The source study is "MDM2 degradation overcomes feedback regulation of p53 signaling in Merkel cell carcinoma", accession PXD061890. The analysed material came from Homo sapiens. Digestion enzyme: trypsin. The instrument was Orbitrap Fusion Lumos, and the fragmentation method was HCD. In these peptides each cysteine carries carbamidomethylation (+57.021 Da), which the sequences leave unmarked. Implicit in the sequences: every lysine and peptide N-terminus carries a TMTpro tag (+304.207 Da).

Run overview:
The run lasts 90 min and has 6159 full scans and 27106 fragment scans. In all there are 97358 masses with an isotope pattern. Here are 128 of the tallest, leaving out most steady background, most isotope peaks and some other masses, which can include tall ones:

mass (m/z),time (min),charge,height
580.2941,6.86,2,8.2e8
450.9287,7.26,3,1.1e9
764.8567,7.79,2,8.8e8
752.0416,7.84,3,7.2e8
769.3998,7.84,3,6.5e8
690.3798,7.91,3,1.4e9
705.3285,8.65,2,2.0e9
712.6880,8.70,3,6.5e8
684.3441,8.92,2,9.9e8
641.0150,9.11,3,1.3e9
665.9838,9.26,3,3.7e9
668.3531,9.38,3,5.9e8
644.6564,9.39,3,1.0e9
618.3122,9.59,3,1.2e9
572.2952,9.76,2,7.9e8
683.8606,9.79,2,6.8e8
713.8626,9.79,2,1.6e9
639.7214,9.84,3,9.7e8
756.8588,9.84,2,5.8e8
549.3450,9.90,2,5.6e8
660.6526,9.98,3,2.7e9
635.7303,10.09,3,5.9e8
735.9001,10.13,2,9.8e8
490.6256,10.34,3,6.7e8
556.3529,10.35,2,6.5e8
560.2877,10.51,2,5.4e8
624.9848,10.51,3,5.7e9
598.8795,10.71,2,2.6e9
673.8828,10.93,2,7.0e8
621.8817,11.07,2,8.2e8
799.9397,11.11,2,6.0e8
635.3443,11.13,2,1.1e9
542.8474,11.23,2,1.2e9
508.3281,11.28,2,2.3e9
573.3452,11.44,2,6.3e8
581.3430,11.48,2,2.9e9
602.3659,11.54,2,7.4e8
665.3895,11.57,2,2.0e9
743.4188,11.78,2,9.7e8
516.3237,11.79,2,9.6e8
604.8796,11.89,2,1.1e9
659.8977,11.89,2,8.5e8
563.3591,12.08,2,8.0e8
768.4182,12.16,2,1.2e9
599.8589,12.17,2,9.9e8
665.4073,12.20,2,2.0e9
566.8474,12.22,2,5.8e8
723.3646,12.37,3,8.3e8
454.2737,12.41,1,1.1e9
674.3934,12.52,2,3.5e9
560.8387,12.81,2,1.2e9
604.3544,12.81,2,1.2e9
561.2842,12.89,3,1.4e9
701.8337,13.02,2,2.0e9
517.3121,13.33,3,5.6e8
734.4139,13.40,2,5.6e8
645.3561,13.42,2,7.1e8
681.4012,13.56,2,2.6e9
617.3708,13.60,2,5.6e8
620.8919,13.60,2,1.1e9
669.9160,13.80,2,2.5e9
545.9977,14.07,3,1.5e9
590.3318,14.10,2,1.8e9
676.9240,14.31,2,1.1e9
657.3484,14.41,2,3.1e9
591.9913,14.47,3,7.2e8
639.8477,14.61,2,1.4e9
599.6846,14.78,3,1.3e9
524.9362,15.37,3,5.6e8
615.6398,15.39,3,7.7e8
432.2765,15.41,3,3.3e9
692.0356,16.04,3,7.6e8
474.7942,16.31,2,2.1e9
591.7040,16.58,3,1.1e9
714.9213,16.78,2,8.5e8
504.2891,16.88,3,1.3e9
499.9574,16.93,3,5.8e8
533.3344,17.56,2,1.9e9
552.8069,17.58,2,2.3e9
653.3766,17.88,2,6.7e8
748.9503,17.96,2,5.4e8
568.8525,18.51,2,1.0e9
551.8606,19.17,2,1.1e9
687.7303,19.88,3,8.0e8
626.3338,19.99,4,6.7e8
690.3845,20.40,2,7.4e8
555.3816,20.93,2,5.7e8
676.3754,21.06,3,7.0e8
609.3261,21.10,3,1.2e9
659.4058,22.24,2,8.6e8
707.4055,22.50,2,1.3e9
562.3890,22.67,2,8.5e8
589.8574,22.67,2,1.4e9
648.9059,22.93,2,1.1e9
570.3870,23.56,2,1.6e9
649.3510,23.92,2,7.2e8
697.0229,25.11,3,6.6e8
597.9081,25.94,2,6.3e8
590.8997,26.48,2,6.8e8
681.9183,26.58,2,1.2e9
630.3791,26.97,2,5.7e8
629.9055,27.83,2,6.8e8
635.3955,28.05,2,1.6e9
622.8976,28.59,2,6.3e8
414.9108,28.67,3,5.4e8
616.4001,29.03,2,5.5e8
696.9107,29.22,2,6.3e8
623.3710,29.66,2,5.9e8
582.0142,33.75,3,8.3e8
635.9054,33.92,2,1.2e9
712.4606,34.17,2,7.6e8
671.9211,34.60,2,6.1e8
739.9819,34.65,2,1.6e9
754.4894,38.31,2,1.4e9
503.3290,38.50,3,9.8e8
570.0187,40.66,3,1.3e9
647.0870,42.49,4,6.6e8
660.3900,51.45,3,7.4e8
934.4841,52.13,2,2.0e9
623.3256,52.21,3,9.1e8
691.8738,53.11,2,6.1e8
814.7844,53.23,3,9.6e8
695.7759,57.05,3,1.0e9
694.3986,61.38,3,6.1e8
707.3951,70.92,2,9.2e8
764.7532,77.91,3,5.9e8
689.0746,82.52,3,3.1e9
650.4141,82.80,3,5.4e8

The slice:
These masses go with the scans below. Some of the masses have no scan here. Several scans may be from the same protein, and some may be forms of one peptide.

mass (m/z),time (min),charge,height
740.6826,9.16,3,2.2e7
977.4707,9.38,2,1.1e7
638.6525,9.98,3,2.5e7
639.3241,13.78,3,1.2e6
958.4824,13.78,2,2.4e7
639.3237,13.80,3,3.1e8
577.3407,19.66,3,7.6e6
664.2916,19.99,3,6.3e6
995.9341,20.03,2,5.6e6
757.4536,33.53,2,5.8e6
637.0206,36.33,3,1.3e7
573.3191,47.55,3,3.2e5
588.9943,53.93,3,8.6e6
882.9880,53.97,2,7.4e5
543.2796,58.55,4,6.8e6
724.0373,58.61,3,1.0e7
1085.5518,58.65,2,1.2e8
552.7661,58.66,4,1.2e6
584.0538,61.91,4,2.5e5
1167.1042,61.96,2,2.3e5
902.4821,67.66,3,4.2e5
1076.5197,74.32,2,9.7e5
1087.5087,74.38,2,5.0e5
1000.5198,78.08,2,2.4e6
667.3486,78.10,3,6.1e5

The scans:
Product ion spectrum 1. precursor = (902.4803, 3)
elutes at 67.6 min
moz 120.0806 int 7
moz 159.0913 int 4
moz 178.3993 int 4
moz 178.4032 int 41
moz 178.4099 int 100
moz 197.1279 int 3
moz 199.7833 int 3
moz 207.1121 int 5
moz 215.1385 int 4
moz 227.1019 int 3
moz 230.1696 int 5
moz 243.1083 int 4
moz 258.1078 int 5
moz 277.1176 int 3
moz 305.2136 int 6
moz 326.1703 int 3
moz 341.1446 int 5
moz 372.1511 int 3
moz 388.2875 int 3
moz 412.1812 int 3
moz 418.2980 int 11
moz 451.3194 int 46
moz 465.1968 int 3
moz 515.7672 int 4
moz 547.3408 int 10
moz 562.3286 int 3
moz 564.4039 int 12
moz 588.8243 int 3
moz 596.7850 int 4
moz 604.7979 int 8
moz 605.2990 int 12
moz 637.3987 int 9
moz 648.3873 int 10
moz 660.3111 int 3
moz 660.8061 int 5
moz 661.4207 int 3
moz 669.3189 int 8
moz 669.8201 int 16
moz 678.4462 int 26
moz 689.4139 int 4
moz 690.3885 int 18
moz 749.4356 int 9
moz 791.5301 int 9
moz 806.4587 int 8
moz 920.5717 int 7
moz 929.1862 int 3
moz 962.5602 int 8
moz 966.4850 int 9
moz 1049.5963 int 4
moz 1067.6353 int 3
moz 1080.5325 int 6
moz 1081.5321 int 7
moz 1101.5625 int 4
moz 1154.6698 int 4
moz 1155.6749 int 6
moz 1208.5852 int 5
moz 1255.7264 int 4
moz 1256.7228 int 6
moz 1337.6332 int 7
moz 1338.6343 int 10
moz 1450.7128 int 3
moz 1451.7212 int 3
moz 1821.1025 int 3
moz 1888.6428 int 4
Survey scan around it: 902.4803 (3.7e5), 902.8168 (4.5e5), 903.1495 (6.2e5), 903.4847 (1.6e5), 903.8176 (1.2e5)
Sequence: IETTGCNQEITSFEINLK 0.99
Peak identities: {"120.0806": "imm(F)", "305.2136": "cleaved tag", "372.1511": "internal-NQE", "418.2980": "b1", "451.3194": "y1", "465.1968": "internal-TSFE", "547.3408": "b2", "564.4039": "y2", "648.3873": "b3", "661.4207": "y3-17", "678.4462": "y3", "749.4356": "b4", "791.5301": "y4", "806.4587": "b5", "920.5717": "y5", "966.4850": "b6", "1067.6353": "y6", "1080.5325": "b7", "1081.5321": "b7 isotope", "1154.6698": "y7", "1208.5852": "b8", "1255.7264": "y8", "1256.7228": "y8 isotope", "1337.6332": "b9", "1338.6343": "b9 isotope", "1450.7128": "b10", "1451.7212": "b10 isotope"}

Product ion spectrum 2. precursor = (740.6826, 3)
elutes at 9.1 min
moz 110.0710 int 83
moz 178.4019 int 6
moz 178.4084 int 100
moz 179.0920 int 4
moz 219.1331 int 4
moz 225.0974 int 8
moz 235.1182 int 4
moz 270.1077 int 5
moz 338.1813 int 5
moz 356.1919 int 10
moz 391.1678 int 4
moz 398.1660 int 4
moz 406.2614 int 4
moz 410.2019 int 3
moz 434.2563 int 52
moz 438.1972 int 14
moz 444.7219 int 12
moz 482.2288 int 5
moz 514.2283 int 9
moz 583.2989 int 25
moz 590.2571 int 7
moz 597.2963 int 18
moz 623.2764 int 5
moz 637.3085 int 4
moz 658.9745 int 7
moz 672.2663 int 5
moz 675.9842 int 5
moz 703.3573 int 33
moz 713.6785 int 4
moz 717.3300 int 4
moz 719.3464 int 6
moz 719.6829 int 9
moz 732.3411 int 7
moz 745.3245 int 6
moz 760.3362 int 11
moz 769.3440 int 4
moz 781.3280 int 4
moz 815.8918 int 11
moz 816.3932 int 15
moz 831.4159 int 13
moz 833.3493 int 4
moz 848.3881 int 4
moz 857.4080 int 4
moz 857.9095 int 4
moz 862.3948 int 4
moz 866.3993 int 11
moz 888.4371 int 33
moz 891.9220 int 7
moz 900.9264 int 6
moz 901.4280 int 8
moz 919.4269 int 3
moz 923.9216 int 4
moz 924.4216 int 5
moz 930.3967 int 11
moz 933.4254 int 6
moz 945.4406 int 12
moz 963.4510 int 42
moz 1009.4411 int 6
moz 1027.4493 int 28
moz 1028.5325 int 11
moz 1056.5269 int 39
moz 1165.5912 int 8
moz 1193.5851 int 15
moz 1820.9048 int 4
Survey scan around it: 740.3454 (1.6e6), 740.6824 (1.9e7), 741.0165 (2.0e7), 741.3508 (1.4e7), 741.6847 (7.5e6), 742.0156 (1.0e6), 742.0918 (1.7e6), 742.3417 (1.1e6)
Sequence: EPGDQGPAHPPGADM[+15.9949]SHSL 0.99
Peak identities: {"110.0710": "imm(H)", "219.1331": "y2", "225.0974": "internal-SH", "235.1182": "internal-HP", "270.1077": "internal-PGD", "338.1813": "y3-18", "356.1919": "y3", "398.1660": "internal-PGDQ", "406.2614": "a1", "434.2563": "b1", "438.1972": "internal-PPGAD", "482.2288": "y10-64^2", "514.2283": "y10^2", "590.2571": "y5", "597.2963": "b9^2", "637.3085": "b10-17^2", "703.3573": "b4", "719.3464": "parent-64^3", "719.6829": "parent-64^3 isotope", "769.3440": "y8-64", "815.8918": "b14^2", "816.3932": "b14^2 isotope", "831.4159": "b5", "833.3493": "y8", "866.3993": "y9-64", "888.4371": "b6", "923.9216": "b16-18^2", "924.4216": "b16-18^2 isotope", "930.3967": "y9", "963.4510": "y10-64", "1009.4411": "y10-18", "1027.4493": "y10", "1028.5325": "a8", "1056.5269": "b8", "1165.5912": "a9", "1193.5851": "b9"}

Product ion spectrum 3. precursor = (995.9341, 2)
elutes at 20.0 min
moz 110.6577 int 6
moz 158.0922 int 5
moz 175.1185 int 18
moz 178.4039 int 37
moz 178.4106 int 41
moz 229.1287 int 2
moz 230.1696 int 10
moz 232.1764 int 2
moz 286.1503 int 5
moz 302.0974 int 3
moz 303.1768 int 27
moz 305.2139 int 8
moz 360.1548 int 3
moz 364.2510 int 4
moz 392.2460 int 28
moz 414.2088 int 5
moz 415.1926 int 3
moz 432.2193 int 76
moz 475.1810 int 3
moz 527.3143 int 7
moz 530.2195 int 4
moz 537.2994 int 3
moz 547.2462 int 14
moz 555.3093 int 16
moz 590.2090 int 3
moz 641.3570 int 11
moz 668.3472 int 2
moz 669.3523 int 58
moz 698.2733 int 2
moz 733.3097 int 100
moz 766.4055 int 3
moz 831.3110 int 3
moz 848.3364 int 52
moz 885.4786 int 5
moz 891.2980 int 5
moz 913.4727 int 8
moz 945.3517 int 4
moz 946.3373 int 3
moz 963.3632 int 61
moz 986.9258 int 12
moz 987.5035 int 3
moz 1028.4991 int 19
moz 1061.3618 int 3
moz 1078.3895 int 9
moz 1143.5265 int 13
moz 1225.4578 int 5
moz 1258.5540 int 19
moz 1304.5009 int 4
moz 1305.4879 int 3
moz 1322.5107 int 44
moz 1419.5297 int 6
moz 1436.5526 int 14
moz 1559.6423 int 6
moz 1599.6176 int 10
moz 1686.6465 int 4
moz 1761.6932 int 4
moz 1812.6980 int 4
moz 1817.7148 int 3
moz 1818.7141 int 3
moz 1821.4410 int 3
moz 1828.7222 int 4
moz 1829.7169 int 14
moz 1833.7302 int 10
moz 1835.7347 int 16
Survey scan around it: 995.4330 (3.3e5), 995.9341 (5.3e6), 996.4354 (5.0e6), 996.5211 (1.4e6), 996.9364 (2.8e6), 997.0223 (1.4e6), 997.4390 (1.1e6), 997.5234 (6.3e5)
Sequence: SYNPFDDDGEDEGAR 0.99
Peak identities: {"158.0922": "y1-17", "175.1185": "y1", "229.1287": "y2-17", "286.1503": "y3-17", "302.0974": "internal-DGE", "303.1768": "y3", "305.2139": "cleaved tag", "360.1548": "internal-PFD", "364.2510": "a1", "392.2460": "b1", "414.2088": "y4-18", "415.1926": "y4-17", "432.2193": "y4", "475.1810": "internal-PFDD", "527.3143": "a2", "530.2195": "y5-17", "537.2994": "b2-18", "547.2462": "y5", "555.3093": "b2", "590.2090": "internal-PFDDD", "641.3570": "a3", "669.3523": "b3", "733.3097": "y7", "766.4055": "b4", "831.3110": "y8-17", "848.3364": "y8", "885.4786": "a5", "913.4727": "b5", "945.3517": "y9-18", "946.3373": "y9-17", "963.3632": "y9", "986.9258": "parent-18^2", "1028.4991": "b6", "1061.3618": "y10-17", "1078.3895": "y10", "1143.5265": "b7", "1225.4578": "y11", "1258.5540": "b8", "1304.5009": "y12-18", "1305.4879": "y12-17", "1322.5107": "y12", "1419.5297": "y13-17", "1436.5526": "y13", "1559.6423": "b11", "1599.6176": "y14"}

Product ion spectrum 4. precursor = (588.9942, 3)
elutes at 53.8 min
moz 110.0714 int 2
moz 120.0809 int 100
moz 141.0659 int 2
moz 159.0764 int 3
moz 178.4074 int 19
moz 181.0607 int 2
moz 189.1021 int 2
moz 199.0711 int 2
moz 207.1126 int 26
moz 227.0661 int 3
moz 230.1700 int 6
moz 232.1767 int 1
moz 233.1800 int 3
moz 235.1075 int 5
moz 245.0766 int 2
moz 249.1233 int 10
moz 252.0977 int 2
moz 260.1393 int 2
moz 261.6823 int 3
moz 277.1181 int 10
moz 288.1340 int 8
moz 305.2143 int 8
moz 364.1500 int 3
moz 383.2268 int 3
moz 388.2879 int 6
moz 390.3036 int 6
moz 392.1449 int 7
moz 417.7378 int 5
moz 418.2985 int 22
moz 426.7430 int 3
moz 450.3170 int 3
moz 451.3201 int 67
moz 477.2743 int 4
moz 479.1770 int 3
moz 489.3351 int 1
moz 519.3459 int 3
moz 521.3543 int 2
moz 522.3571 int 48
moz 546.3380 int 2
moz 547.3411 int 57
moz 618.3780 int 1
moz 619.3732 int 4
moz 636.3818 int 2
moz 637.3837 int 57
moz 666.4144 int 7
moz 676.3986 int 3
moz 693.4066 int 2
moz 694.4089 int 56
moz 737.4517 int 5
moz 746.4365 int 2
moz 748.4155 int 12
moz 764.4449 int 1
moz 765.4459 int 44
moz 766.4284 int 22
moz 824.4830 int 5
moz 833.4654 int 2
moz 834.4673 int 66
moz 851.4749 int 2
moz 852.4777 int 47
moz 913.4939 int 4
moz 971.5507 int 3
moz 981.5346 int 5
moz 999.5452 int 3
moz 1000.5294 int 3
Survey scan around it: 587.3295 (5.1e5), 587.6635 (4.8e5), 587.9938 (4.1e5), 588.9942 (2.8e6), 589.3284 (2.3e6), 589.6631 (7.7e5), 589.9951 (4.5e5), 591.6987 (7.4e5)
Sequence: IEFASFEDAK 0.99
Peak identities: {"120.0809": "imm(F)", "141.0659": "internal-AS-18", "159.0764": "internal-AS", "207.1126": "internal-SF-28", "227.0661": "internal-ED-18", "235.1075": "internal-SF", "245.0766": "internal-ED", "249.1233": "internal-EF-28", "261.6823": "y2^2", "277.1181": "internal-EF", "305.2143": "cleaved tag", "364.1500": "internal-SFE", "390.3036": "a1", "392.1449": "internal-FED", "418.2985": "b1", "451.3201": "y1", "479.1770": "internal-SFED", "519.3459": "a2", "522.3571": "y2", "547.3411": "b2", "619.3732": "y3-18", "637.3837": "y3", "666.4144": "a3", "676.3986": "b3-18", "694.4089": "b3", "737.4517": "a4", "748.4155": "y4-18", "765.4459": "b4", "766.4284": "y4", "824.4830": "a5", "834.4673": "b5-18", "852.4777": "b5", "913.4939": "y5", "971.5507": "a6", "981.5346": "b6-18", "999.5452": "b6", "1000.5294": "y6"}

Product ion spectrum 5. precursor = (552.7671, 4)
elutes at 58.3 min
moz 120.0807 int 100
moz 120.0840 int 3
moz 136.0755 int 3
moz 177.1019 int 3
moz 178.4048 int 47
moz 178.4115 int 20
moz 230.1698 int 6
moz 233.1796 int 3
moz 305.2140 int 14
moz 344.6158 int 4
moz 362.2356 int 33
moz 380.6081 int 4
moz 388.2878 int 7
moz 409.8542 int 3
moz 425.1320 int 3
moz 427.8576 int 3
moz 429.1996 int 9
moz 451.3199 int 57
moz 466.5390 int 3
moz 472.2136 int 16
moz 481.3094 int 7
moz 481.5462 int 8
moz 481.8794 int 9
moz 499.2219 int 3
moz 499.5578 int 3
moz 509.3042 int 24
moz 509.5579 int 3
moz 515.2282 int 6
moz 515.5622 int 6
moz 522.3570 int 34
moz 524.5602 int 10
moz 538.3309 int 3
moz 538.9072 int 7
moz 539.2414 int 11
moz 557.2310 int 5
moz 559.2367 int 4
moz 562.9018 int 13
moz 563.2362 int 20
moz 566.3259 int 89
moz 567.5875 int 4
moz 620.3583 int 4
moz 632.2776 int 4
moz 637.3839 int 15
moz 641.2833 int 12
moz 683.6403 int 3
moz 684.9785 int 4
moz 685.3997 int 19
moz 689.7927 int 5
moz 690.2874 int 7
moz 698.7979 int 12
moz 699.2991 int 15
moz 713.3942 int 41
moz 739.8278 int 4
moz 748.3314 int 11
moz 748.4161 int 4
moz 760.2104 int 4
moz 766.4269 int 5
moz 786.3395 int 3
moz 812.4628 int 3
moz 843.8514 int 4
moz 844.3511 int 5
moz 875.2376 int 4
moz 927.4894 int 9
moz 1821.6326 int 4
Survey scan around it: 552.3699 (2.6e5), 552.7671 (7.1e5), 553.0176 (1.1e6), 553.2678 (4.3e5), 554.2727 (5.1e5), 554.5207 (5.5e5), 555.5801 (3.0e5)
Sequence: GFGFVDFNSEEDAK with a calcium ion in place of two protons (+37.947 Da); the site is not settled 0.90
Peak identities: {"120.0807": "imm(F)", "305.2140": "cleaved tag", "362.2356": "b1", "451.3199": "y1", "481.3094": "a2", "509.3042": "b2", "522.3570": "y2", "538.3309": "a3", "559.2367": "y7-17^2", "566.3259": "b3", "620.3583": "y3-17", "632.2776": "y8-18^2", "637.3839": "y3", "641.2833": "y8^2", "685.3997": "a4", "689.7927": "y9-18^2", "690.2874": "y9-17^2", "698.7979": "y9^2", "699.2991": "y9^2 isotope", "713.3942": "b4", "748.3314": "y10^2", "748.4161": "y4-18", "766.4269": "y4", "812.4628": "b5", "927.4894": "b6"}

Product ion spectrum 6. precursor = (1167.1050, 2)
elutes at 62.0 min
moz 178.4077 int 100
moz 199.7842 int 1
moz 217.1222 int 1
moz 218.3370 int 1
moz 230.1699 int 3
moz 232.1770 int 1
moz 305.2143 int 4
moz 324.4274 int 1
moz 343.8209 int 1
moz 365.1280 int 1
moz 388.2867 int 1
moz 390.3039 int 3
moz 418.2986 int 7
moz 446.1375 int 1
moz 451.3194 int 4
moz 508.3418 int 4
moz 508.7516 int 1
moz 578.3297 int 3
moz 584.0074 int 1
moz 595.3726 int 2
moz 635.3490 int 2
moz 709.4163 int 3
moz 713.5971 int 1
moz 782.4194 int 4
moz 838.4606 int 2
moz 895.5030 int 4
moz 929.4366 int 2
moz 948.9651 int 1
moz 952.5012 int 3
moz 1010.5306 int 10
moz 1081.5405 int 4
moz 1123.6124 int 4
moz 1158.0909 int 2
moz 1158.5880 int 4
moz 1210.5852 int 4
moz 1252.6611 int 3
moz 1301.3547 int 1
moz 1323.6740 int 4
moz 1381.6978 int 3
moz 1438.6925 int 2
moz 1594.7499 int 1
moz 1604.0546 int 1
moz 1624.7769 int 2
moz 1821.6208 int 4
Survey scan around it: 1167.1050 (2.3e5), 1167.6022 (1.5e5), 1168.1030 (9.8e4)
Sequence: ICGFLDIEENENSGK 0.99
Peak identities: {"305.2143": "cleaved tag", "365.1280": "internal-CGF", "390.3039": "a1", "418.2986": "b1", "451.3194": "y1", "508.3418": "y2", "578.3297": "b2", "595.3726": "y3", "635.3490": "b3", "709.4163": "y4", "782.4194": "b4", "838.4606": "y5", "895.5030": "b5", "952.5012": "y6", "1010.5306": "b6", "1081.5405": "y7", "1123.6124": "b7", "1158.0909": "parent-18^2", "1158.5880": "parent-17^2", "1210.5852": "y8", "1252.6611": "b8", "1323.6740": "y9", "1381.6978": "b9", "1438.6925": "y10", "1624.7769": "b11"}

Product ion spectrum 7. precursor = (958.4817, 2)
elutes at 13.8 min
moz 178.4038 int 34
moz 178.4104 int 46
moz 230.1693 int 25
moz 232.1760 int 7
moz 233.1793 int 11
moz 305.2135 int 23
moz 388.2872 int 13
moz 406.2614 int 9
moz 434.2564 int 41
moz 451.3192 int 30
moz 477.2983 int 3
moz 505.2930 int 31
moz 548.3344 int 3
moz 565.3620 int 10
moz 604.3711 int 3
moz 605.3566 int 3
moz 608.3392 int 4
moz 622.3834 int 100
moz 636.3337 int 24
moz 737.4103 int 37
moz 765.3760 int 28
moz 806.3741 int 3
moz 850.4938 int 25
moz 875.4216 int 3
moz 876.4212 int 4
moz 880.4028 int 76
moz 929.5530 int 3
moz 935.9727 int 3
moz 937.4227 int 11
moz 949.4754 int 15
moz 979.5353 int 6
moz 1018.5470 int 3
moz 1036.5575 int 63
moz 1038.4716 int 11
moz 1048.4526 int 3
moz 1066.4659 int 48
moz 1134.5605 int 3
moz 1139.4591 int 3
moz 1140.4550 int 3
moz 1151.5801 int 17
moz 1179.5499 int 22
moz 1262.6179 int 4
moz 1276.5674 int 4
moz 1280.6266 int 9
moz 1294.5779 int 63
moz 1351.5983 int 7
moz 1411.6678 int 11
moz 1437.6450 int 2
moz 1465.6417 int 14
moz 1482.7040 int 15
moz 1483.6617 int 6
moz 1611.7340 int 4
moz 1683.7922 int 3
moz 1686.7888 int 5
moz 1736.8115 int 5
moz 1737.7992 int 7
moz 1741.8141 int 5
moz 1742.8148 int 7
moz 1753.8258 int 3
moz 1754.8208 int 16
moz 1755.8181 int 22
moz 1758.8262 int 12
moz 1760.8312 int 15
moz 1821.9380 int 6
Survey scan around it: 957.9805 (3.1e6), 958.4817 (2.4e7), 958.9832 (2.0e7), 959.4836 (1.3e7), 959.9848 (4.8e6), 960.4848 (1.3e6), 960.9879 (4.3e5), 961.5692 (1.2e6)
Sequence: EAMEDGEIDGNK 0.99
Peak identities: {"305.2135": "cleaved tag", "406.2614": "a1", "434.2564": "b1", "451.3192": "y1", "477.2983": "a2", "505.2930": "b2", "548.3344": "y2-17", "565.3620": "y2", "604.3711": "y3-18", "605.3566": "y3-17", "608.3392": "a3", "622.3834": "y3", "636.3337": "b3", "737.4103": "y4", "765.3760": "b4", "850.4938": "y5", "880.4028": "b5", "937.4227": "b6", "949.4754": "parent-18^2", "979.5353": "y6", "1018.5470": "y7-18", "1036.5575": "y7", "1038.4716": "a7", "1048.4526": "b7-18", "1066.4659": "b7", "1134.5605": "y8-17", "1151.5801": "y8", "1179.5499": "b8", "1262.6179": "y9-18", "1276.5674": "b9-18", "1280.6266": "y9", "1294.5779": "b9", "1351.5983": "b10", "1411.6678": "y10", "1437.6450": "a11", "1465.6417": "b11", "1482.7040": "y11"}

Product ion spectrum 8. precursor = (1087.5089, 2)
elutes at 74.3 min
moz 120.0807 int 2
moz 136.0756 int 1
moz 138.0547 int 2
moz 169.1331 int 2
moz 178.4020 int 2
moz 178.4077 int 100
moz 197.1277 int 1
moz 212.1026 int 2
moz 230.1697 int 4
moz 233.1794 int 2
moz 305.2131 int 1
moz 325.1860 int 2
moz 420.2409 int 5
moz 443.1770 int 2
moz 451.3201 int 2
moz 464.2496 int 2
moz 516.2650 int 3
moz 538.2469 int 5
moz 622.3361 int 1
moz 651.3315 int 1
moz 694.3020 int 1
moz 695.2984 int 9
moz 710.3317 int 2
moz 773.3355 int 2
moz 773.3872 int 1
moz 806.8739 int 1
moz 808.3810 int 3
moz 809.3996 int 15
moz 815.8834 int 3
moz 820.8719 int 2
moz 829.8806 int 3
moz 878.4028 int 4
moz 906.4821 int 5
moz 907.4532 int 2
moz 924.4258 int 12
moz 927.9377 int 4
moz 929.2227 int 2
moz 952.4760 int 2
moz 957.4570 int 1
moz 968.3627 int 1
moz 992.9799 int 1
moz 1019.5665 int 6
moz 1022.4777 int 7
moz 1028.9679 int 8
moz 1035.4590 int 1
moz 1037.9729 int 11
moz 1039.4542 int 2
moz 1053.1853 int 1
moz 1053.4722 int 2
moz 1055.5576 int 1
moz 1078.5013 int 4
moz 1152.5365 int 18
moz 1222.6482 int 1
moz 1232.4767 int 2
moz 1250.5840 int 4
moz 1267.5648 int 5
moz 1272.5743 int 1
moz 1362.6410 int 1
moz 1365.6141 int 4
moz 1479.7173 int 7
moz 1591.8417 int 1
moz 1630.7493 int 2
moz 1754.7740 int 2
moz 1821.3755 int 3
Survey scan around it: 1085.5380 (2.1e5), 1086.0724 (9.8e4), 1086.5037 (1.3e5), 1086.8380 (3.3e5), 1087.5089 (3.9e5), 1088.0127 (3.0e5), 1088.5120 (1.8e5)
Sequence: DCDLVDLDDASLPVSDV with a sodium ion in place of a proton (+21.982 Da); the site is not settled 0.90
Peak identities: {"305.2131": "cleaved tag", "420.2409": "b1", "538.2469": "y5", "651.3315": "y6", "695.2984": "b3", "808.3810": "b4", "809.3996": "y8", "907.4532": "b5", "924.4258": "y9", "1022.4777": "b6", "1039.4542": "y10", "1078.5013": "parent-18^2", "1152.5365": "y11", "1250.5840": "b8", "1267.5648": "y12", "1365.6141": "b9", "1479.7173": "y14", "1754.7740": "y16"}

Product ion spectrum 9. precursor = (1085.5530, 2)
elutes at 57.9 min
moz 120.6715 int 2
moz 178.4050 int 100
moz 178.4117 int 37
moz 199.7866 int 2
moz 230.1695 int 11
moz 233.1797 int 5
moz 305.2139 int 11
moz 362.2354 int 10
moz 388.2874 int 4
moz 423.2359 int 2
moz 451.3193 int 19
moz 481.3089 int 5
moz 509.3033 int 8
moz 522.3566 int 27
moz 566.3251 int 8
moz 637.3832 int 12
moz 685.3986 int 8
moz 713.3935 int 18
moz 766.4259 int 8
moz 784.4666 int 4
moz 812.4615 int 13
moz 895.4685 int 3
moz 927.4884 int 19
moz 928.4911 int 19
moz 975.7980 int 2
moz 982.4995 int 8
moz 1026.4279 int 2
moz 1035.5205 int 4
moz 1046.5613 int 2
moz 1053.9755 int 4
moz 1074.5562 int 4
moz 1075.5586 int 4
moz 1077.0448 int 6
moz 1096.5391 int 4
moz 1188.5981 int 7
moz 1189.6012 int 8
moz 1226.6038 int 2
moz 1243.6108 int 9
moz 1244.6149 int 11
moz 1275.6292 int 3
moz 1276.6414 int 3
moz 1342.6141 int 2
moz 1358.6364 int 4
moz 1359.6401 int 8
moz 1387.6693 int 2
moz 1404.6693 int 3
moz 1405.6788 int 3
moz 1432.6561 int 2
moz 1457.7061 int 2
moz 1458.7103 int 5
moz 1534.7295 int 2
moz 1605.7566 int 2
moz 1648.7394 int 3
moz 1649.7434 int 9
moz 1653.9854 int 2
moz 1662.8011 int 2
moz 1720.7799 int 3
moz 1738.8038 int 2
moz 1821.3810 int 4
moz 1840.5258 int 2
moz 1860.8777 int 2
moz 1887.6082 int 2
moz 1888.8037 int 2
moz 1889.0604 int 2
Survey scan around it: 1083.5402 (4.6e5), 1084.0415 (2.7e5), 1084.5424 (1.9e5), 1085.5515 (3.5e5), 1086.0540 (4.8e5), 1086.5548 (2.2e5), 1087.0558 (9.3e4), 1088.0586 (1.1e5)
Compared with scan 5, the neutral mass is about 37.95 Da lighter. Recurring here: that scan's b3, b4, b5, b6, y1, y2, y3 and y4.
Sequence: GFGFVDFNSEEDAK 0.99
Peak identities: {"305.2139": "cleaved tag", "362.2354": "b1", "451.3193": "y1", "481.3089": "a2", "509.3033": "b2", "522.3566": "y2", "566.3251": "b3", "637.3832": "y3", "685.3986": "a4", "713.3935": "b4", "766.4259": "y4", "784.4666": "a5", "812.4615": "b5", "895.4685": "y5", "927.4884": "b6", "928.4911": "b6 isotope", "982.4995": "y6", "1046.5613": "a7", "1074.5562": "b7", "1075.5586": "b7 isotope", "1077.0448": "parent-17^2", "1096.5391": "y7", "1188.5981": "b8", "1189.6012": "b8 isotope", "1243.6108": "y8", "1244.6149": "y8 isotope", "1275.6292": "b9", "1276.6414": "b9 isotope", "1358.6364": "y9", "1404.6693": "b10", "1405.6788": "b10 isotope", "1457.7061": "y10", "1648.7394": "b12"}

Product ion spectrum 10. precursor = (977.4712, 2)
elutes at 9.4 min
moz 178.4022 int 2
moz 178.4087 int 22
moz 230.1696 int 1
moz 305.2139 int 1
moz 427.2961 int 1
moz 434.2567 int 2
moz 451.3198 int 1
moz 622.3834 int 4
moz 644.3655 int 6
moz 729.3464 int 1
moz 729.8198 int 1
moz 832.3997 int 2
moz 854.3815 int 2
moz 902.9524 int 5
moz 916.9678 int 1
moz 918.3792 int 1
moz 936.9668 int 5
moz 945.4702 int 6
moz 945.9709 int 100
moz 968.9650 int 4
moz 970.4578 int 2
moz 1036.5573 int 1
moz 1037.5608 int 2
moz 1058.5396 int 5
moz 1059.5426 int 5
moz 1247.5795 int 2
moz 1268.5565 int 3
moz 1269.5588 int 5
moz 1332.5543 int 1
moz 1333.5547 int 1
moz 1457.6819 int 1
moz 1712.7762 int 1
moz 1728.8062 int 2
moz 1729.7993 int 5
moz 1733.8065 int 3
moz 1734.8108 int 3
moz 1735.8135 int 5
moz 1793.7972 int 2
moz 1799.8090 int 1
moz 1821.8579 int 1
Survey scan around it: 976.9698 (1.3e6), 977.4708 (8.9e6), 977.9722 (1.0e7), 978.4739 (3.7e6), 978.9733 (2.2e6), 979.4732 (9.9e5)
Sequence: EAM[+15.9949]EDGEIDGNK, carrying a sodium ion in place of a proton (+21.982 Da) at an undetermined site 0.40; or another sequence or form 0.60
Peak identities: {"305.2139": "cleaved tag", "434.2567": "b1", "451.3198": "y1", "622.3834": "y3", "832.3997": "b5-64", "945.4702": "parent-64^2", "1058.5396": "y7", "1059.5426": "y7 isotope", "1268.5565": "b9-64", "1332.5543": "b9", "1333.5547": "b9 isotope"}

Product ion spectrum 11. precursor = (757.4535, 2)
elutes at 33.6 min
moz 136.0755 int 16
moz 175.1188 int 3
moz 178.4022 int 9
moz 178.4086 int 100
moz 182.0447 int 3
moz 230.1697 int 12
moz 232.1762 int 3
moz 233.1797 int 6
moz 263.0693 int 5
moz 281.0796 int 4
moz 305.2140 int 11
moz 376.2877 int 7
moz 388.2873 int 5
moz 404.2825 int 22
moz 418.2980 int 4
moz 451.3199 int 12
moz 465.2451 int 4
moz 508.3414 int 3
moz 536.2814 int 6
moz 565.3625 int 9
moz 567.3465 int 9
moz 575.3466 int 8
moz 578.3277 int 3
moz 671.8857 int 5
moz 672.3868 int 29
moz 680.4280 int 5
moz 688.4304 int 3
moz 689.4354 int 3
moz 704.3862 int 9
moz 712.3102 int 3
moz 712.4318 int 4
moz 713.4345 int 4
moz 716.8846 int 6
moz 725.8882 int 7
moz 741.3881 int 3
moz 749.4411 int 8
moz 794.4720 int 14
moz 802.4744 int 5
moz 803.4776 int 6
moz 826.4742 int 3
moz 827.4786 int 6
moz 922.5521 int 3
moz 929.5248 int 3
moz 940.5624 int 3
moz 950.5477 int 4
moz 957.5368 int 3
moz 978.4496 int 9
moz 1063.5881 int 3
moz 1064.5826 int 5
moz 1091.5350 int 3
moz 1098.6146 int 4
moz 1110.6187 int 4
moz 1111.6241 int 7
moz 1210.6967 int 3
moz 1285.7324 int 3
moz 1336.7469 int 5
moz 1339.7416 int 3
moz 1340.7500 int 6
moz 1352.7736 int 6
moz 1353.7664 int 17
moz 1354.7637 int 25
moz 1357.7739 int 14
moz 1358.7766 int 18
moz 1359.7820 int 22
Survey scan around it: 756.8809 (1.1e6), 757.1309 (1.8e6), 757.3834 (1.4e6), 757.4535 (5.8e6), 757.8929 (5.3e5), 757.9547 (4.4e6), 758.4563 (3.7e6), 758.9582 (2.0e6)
Sequence: VGNLNFNK 0.80; or another sequence or form 0.20
Peak identities: {"305.2140": "cleaved tag", "376.2877": "a1", "404.2825": "b1", "451.3199": "y1", "565.3625": "y2", "575.3466": "b3", "688.4304": "b4", "712.4318": "y3", "802.4744": "b5", "826.4742": "y4", "1063.5881": "b7", "1110.6187": "y7"}

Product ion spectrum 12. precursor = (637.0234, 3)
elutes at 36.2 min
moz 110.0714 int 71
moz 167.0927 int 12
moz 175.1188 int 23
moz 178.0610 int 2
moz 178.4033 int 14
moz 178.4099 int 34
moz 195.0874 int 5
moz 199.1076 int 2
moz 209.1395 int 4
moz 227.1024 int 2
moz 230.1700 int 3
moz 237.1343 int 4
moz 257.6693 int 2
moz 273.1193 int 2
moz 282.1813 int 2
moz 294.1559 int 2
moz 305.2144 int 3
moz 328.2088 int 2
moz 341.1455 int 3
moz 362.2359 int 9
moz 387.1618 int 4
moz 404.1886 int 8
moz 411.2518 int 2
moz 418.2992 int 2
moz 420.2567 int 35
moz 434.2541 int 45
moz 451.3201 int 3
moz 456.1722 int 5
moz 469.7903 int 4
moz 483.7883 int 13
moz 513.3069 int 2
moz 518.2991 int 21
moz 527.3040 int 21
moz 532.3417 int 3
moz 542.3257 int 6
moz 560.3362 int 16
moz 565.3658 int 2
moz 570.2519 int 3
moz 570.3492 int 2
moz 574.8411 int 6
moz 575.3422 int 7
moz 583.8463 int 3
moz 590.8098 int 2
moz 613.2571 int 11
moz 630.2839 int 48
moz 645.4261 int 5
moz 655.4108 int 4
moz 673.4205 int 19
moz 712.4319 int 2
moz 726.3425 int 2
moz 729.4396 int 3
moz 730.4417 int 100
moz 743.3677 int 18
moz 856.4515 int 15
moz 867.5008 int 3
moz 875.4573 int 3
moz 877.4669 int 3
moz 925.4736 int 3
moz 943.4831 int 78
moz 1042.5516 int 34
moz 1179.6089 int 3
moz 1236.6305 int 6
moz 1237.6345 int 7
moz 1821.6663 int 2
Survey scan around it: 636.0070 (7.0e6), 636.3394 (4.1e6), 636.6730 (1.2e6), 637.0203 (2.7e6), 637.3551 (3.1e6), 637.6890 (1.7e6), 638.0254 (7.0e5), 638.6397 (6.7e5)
Sequence: GPTLGHVSLLPENDR 0.99
Peak identities: {"110.0714": "imm(H)", "167.0927": "internal-GH-28", "175.1188": "y1", "195.0874": "internal-GH", "199.1076": "internal-PT", "209.1395": "internal-HV-28", "227.1024": "internal-PE", "237.1343": "internal-HV", "273.1193": "y2-17", "294.1559": "internal-GHV", "305.2144": "cleaved tag", "341.1455": "internal-PEN", "362.2359": "b1", "387.1618": "y3-17", "404.1886": "y3", "434.2541": "b6^2", "456.1722": "internal-PEND", "483.7883": "b7^2", "518.2991": "b8-18^2", "527.3040": "b8^2", "532.3417": "a3", "542.3257": "b3-18", "560.3362": "b3", "574.8411": "b9-18^2", "575.3422": "b9-18^2 isotope", "583.8463": "b9^2", "613.2571": "y5-17", "630.2839": "y5", "645.4261": "a4", "655.4108": "b4-18", "673.4205": "b4", "712.4319": "b5-18", "726.3425": "y6-17", "730.4417": "b5", "743.3677": "y6", "856.4515": "y7", "867.5008": "b6", "925.4736": "y8-18", "943.4831": "y8", "1042.5516": "y9", "1179.6089": "y10", "1236.6305": "y11", "1237.6345": "y11 isotope"}

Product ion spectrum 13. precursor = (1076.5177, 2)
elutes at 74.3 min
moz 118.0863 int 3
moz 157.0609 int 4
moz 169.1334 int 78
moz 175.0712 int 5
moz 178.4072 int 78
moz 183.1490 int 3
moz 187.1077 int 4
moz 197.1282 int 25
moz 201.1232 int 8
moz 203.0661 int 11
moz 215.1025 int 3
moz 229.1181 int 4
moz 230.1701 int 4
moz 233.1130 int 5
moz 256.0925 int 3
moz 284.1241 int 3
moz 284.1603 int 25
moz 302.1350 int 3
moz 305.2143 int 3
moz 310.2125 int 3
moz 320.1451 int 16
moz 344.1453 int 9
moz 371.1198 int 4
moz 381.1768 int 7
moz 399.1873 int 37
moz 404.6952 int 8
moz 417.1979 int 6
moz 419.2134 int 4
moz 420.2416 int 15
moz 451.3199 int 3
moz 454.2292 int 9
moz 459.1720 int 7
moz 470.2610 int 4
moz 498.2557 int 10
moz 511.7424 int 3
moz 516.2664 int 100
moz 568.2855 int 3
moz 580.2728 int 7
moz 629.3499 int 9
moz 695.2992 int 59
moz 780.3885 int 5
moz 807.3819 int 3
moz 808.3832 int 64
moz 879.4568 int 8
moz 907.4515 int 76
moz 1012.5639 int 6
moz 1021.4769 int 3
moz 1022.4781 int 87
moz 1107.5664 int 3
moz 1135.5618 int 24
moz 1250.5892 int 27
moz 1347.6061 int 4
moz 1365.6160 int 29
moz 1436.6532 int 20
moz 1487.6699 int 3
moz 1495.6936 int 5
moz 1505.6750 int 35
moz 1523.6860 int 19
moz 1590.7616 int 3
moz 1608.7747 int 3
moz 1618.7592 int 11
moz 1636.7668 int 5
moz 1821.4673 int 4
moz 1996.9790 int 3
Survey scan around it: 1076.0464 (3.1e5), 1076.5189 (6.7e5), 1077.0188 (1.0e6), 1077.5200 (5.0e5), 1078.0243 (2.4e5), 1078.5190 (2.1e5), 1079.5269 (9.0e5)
Against scan 8, this peptide measures about 21.98 Da lighter. Shared peaks include that scan's b1, b3, b4, b5, b6, b8 and b9. Moved by the same mass: scan 8's y5 to 516.2664, y6 to 629.3499.
Sequence: DCDLVDLDDASLPVSDV 0.99
Peak identities: {"118.0863": "y1", "169.1334": "internal-PV-28", "175.0712": "internal-SD-28", "187.1077": "internal-VS", "197.1282": "internal-PV", "201.1232": "internal-SL", "203.0661": "internal-SD", "215.1025": "y2-18", "229.1181": "internal-DL", "233.1130": "y2", "284.1603": "internal-PVS", "302.1350": "y3-18", "305.2143": "cleaved tag", "310.2125": "internal-LPV", "320.1451": "y3", "344.1453": "internal-DLD", "399.1873": "internal-PVSD", "419.2134": "y4", "420.2416": "b1", "459.1720": "internal-DLDD", "498.2557": "y5-18", "516.2664": "y5", "580.2728": "b2", "629.3499": "y6", "695.2992": "b3", "780.3885": "a4", "808.3832": "b4", "879.4568": "a5", "907.4515": "b5", "1022.4781": "b6", "1107.5664": "a7", "1135.5618": "b7", "1250.5892": "b8", "1347.6061": "b9-18", "1365.6160": "b9", "1436.6532": "b10", "1495.6936": "a11", "1505.6750": "b11-18", "1523.6860": "b11", "1608.7747": "a12", "1618.7592": "b12-18", "1636.7668": "b12"}

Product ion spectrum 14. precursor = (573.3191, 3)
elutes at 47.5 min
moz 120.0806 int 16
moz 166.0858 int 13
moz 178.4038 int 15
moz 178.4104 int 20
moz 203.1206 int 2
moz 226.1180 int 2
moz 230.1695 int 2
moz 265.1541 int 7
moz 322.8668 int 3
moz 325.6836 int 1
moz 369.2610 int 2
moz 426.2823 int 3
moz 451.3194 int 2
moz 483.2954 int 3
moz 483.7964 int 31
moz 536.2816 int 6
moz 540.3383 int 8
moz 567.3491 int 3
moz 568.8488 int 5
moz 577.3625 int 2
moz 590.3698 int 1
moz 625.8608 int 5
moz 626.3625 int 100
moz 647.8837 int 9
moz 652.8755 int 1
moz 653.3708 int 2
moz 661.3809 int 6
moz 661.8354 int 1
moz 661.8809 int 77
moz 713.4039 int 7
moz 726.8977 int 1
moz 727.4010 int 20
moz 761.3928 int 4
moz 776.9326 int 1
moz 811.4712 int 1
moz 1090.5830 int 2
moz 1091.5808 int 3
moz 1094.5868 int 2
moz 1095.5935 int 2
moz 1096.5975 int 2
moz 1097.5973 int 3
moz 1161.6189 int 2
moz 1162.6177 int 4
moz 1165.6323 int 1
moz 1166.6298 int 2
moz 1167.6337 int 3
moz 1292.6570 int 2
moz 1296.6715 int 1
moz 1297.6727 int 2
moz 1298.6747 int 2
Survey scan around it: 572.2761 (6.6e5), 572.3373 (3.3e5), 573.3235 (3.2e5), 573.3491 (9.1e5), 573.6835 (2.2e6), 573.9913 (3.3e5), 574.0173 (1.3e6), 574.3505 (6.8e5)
Sequence: KNDIGDAMVF 0.99
Peak identities: {"120.0806": "imm(F)", "166.0858": "y1", "265.1541": "y2", "369.2610": "b1^2", "426.2823": "b2^2", "483.7964": "b3^2", "540.3383": "b4^2", "568.8488": "b5^2", "626.3625": "b6^2", "652.8755": "b7-18^2", "653.3708": "b7-17^2", "661.8809": "b7^2", "727.4010": "b8^2", "776.9326": "b9^2"}

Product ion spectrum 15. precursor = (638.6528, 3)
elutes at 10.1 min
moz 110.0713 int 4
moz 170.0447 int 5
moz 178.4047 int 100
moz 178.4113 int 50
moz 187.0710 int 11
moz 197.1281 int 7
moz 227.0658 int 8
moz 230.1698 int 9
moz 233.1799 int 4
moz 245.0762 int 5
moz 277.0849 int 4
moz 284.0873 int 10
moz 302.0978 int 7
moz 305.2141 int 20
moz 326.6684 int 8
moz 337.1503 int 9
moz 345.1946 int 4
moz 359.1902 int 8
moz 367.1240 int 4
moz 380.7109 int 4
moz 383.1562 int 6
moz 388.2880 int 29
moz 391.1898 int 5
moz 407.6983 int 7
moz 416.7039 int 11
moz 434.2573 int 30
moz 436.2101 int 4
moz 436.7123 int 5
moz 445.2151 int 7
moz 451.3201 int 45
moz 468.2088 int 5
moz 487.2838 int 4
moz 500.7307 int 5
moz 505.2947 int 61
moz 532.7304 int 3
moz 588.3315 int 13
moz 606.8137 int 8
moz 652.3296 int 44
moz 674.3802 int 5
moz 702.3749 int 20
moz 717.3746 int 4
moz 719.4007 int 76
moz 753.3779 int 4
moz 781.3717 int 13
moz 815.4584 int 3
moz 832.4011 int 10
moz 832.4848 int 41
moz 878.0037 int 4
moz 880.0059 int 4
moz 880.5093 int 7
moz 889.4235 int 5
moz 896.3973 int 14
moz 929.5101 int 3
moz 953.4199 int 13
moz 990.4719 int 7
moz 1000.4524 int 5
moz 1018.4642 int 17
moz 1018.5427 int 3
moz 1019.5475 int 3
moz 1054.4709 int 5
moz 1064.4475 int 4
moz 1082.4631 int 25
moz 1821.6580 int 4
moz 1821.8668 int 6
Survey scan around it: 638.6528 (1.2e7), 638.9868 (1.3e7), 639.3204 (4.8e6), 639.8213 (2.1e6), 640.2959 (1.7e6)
Relative to scan 7, the neutral mass is about 2.01 Da lighter. Shared peaks include scan 7's b1, b2 and y1.
Sequence: EAM[+15.9949]EDGEID[-18.0106]GNK 0.85; or another sequence or form 0.15
Peak identities: {"187.0710": "internal-GE", "227.0658": "internal-ED-18", "245.0762": "internal-ED", "277.0849": "internal-M[+15.9949]E", "284.0873": "internal-EDG-18", "302.0978": "internal-EDG", "305.2141": "cleaved tag", "434.2573": "b1", "451.3201": "y1", "487.2838": "b2-18", "505.2947": "b2", "588.3315": "b3-64", "652.3296": "b3", "702.3749": "y4-17", "717.3746": "b4-64", "719.4007": "y4", "753.3779": "a4", "781.3717": "b4", "815.4584": "y5-17", "832.4011": "b5-64", "832.4848": "y5", "889.4235": "b6-64", "896.3973": "b5", "953.4199": "b6", "1018.4642": "b7-64", "1018.5427": "y7", "1019.5475": "y7 isotope", "1054.4709": "a7", "1064.4475": "b7-18", "1082.4631": "b7"}

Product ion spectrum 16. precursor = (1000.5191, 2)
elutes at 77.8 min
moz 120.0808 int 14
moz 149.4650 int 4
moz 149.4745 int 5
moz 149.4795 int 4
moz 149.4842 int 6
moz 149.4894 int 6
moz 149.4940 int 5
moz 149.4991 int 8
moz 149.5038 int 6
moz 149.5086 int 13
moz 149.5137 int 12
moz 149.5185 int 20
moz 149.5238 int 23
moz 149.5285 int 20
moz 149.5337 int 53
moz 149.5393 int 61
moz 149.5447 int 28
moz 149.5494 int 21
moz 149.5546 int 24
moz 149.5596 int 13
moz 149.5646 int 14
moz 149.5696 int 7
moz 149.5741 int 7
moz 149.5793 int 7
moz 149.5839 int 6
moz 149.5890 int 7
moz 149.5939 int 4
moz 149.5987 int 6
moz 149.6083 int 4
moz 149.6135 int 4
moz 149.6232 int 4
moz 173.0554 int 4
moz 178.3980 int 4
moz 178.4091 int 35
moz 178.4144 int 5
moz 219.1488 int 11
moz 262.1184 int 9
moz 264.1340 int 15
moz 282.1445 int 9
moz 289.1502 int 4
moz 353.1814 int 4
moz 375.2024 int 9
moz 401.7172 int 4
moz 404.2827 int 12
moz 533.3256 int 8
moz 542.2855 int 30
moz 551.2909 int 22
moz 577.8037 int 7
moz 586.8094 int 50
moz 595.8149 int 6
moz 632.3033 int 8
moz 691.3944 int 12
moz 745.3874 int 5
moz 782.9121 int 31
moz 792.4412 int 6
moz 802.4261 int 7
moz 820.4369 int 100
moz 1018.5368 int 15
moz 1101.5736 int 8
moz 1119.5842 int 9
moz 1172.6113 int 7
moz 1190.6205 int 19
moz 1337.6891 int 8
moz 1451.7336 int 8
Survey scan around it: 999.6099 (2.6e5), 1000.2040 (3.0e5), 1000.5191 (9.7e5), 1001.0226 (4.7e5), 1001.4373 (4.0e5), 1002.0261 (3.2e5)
Sequence: VEGTEPTTAFNLFVGN 0.99
Peak identities: {"120.0808": "imm(F)", "173.0554": "y2-17", "289.1502": "y3", "375.2024": "internal-FNL", "404.2827": "b1", "533.3256": "b2", "632.3033": "internal-PTTAFN", "691.3944": "b4", "792.4412": "a5", "802.4261": "b5-18", "820.4369": "b5", "1018.5368": "b7", "1101.5736": "b8-18", "1119.5842": "b8", "1172.6113": "b9-18", "1190.6205": "b9", "1337.6891": "b10", "1451.7336": "b11"}

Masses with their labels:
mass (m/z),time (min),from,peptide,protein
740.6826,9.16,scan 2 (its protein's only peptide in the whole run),EPGDQGPAHPPGADM[+15.9949]SHSL,MRPS2 (rests on one peptide)
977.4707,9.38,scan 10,EAM[+15.9949]EDGEIDGNK + a sodium ion in place of a proton (+21.982 Da) (site open) (only a guess),"NCL, if the peptide is right"
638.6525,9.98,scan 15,EAM[+15.9949]EDGEID[-18.0106]GNK,NCL
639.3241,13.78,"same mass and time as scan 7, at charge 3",EAMEDGEIDGNK,NCL
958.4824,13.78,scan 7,EAMEDGEIDGNK,NCL
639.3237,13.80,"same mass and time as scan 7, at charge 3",EAMEDGEIDGNK,NCL
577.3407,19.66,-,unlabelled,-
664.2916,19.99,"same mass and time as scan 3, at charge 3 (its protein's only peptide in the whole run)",SYNPFDDDGEDEGAR,SNAP29 (rests on one peptide)
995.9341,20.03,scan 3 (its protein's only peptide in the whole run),SYNPFDDDGEDEGAR,SNAP29 (rests on one peptide)
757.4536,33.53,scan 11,VGNLNFNK (uncertain),"NCL, if the peptide is right"
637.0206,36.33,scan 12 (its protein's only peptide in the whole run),GPTLGHVSLLPENDR,YME1L1 (rests on one peptide)
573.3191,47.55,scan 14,KNDIGDAMVF,U2SURP
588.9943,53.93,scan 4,IEFASFEDAK,NCL
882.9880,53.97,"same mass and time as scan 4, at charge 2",IEFASFEDAK,NCL
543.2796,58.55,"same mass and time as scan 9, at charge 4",GFGFVDFNSEEDAK,NCL
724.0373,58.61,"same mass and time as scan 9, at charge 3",GFGFVDFNSEEDAK,NCL
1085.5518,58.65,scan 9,GFGFVDFNSEEDAK,NCL
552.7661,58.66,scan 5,"GFGFVDFNSEEDAK, carrying a calcium ion in place of two protons (+37.947 Da) at an undetermined site",NCL
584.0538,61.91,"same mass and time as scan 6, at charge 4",ICGFLDIEENENSGK,PLEKHA1
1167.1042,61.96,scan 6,ICGFLDIEENENSGK,PLEKHA1
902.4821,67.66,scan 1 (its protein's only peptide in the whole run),IETTGCNQEITSFEINLK,QTRT2 (rests on one peptide)
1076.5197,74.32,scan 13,DCDLVDLDDASLPVSDV,PLEKHA1
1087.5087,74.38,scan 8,DCDLVDLDDASLPVSDV with a sodium ion in place of a proton (+21.982 Da); the site is not settled,PLEKHA1
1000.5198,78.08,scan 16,VEGTEPTTAFNLFVGN,NCL
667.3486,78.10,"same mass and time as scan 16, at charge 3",VEGTEPTTAFNLFVGN,NCL

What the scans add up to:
- Scans 4, 5, 7, 9, 15 and 16: 4 peptides of Nucleolin (NCL, P19338). These scans cover residues 298-313, 528-537, 611-624 and 628-639 of its 710 residues. Scans 10 and 11 may belong here too.
- Scans 6, 8 and 13: 2 peptides of Pleckstrin homology domain-containing family A member 1 (PLEKHA1, Q9HB21). These scans cover residues 10-24 and 388-404 of its 404 residues.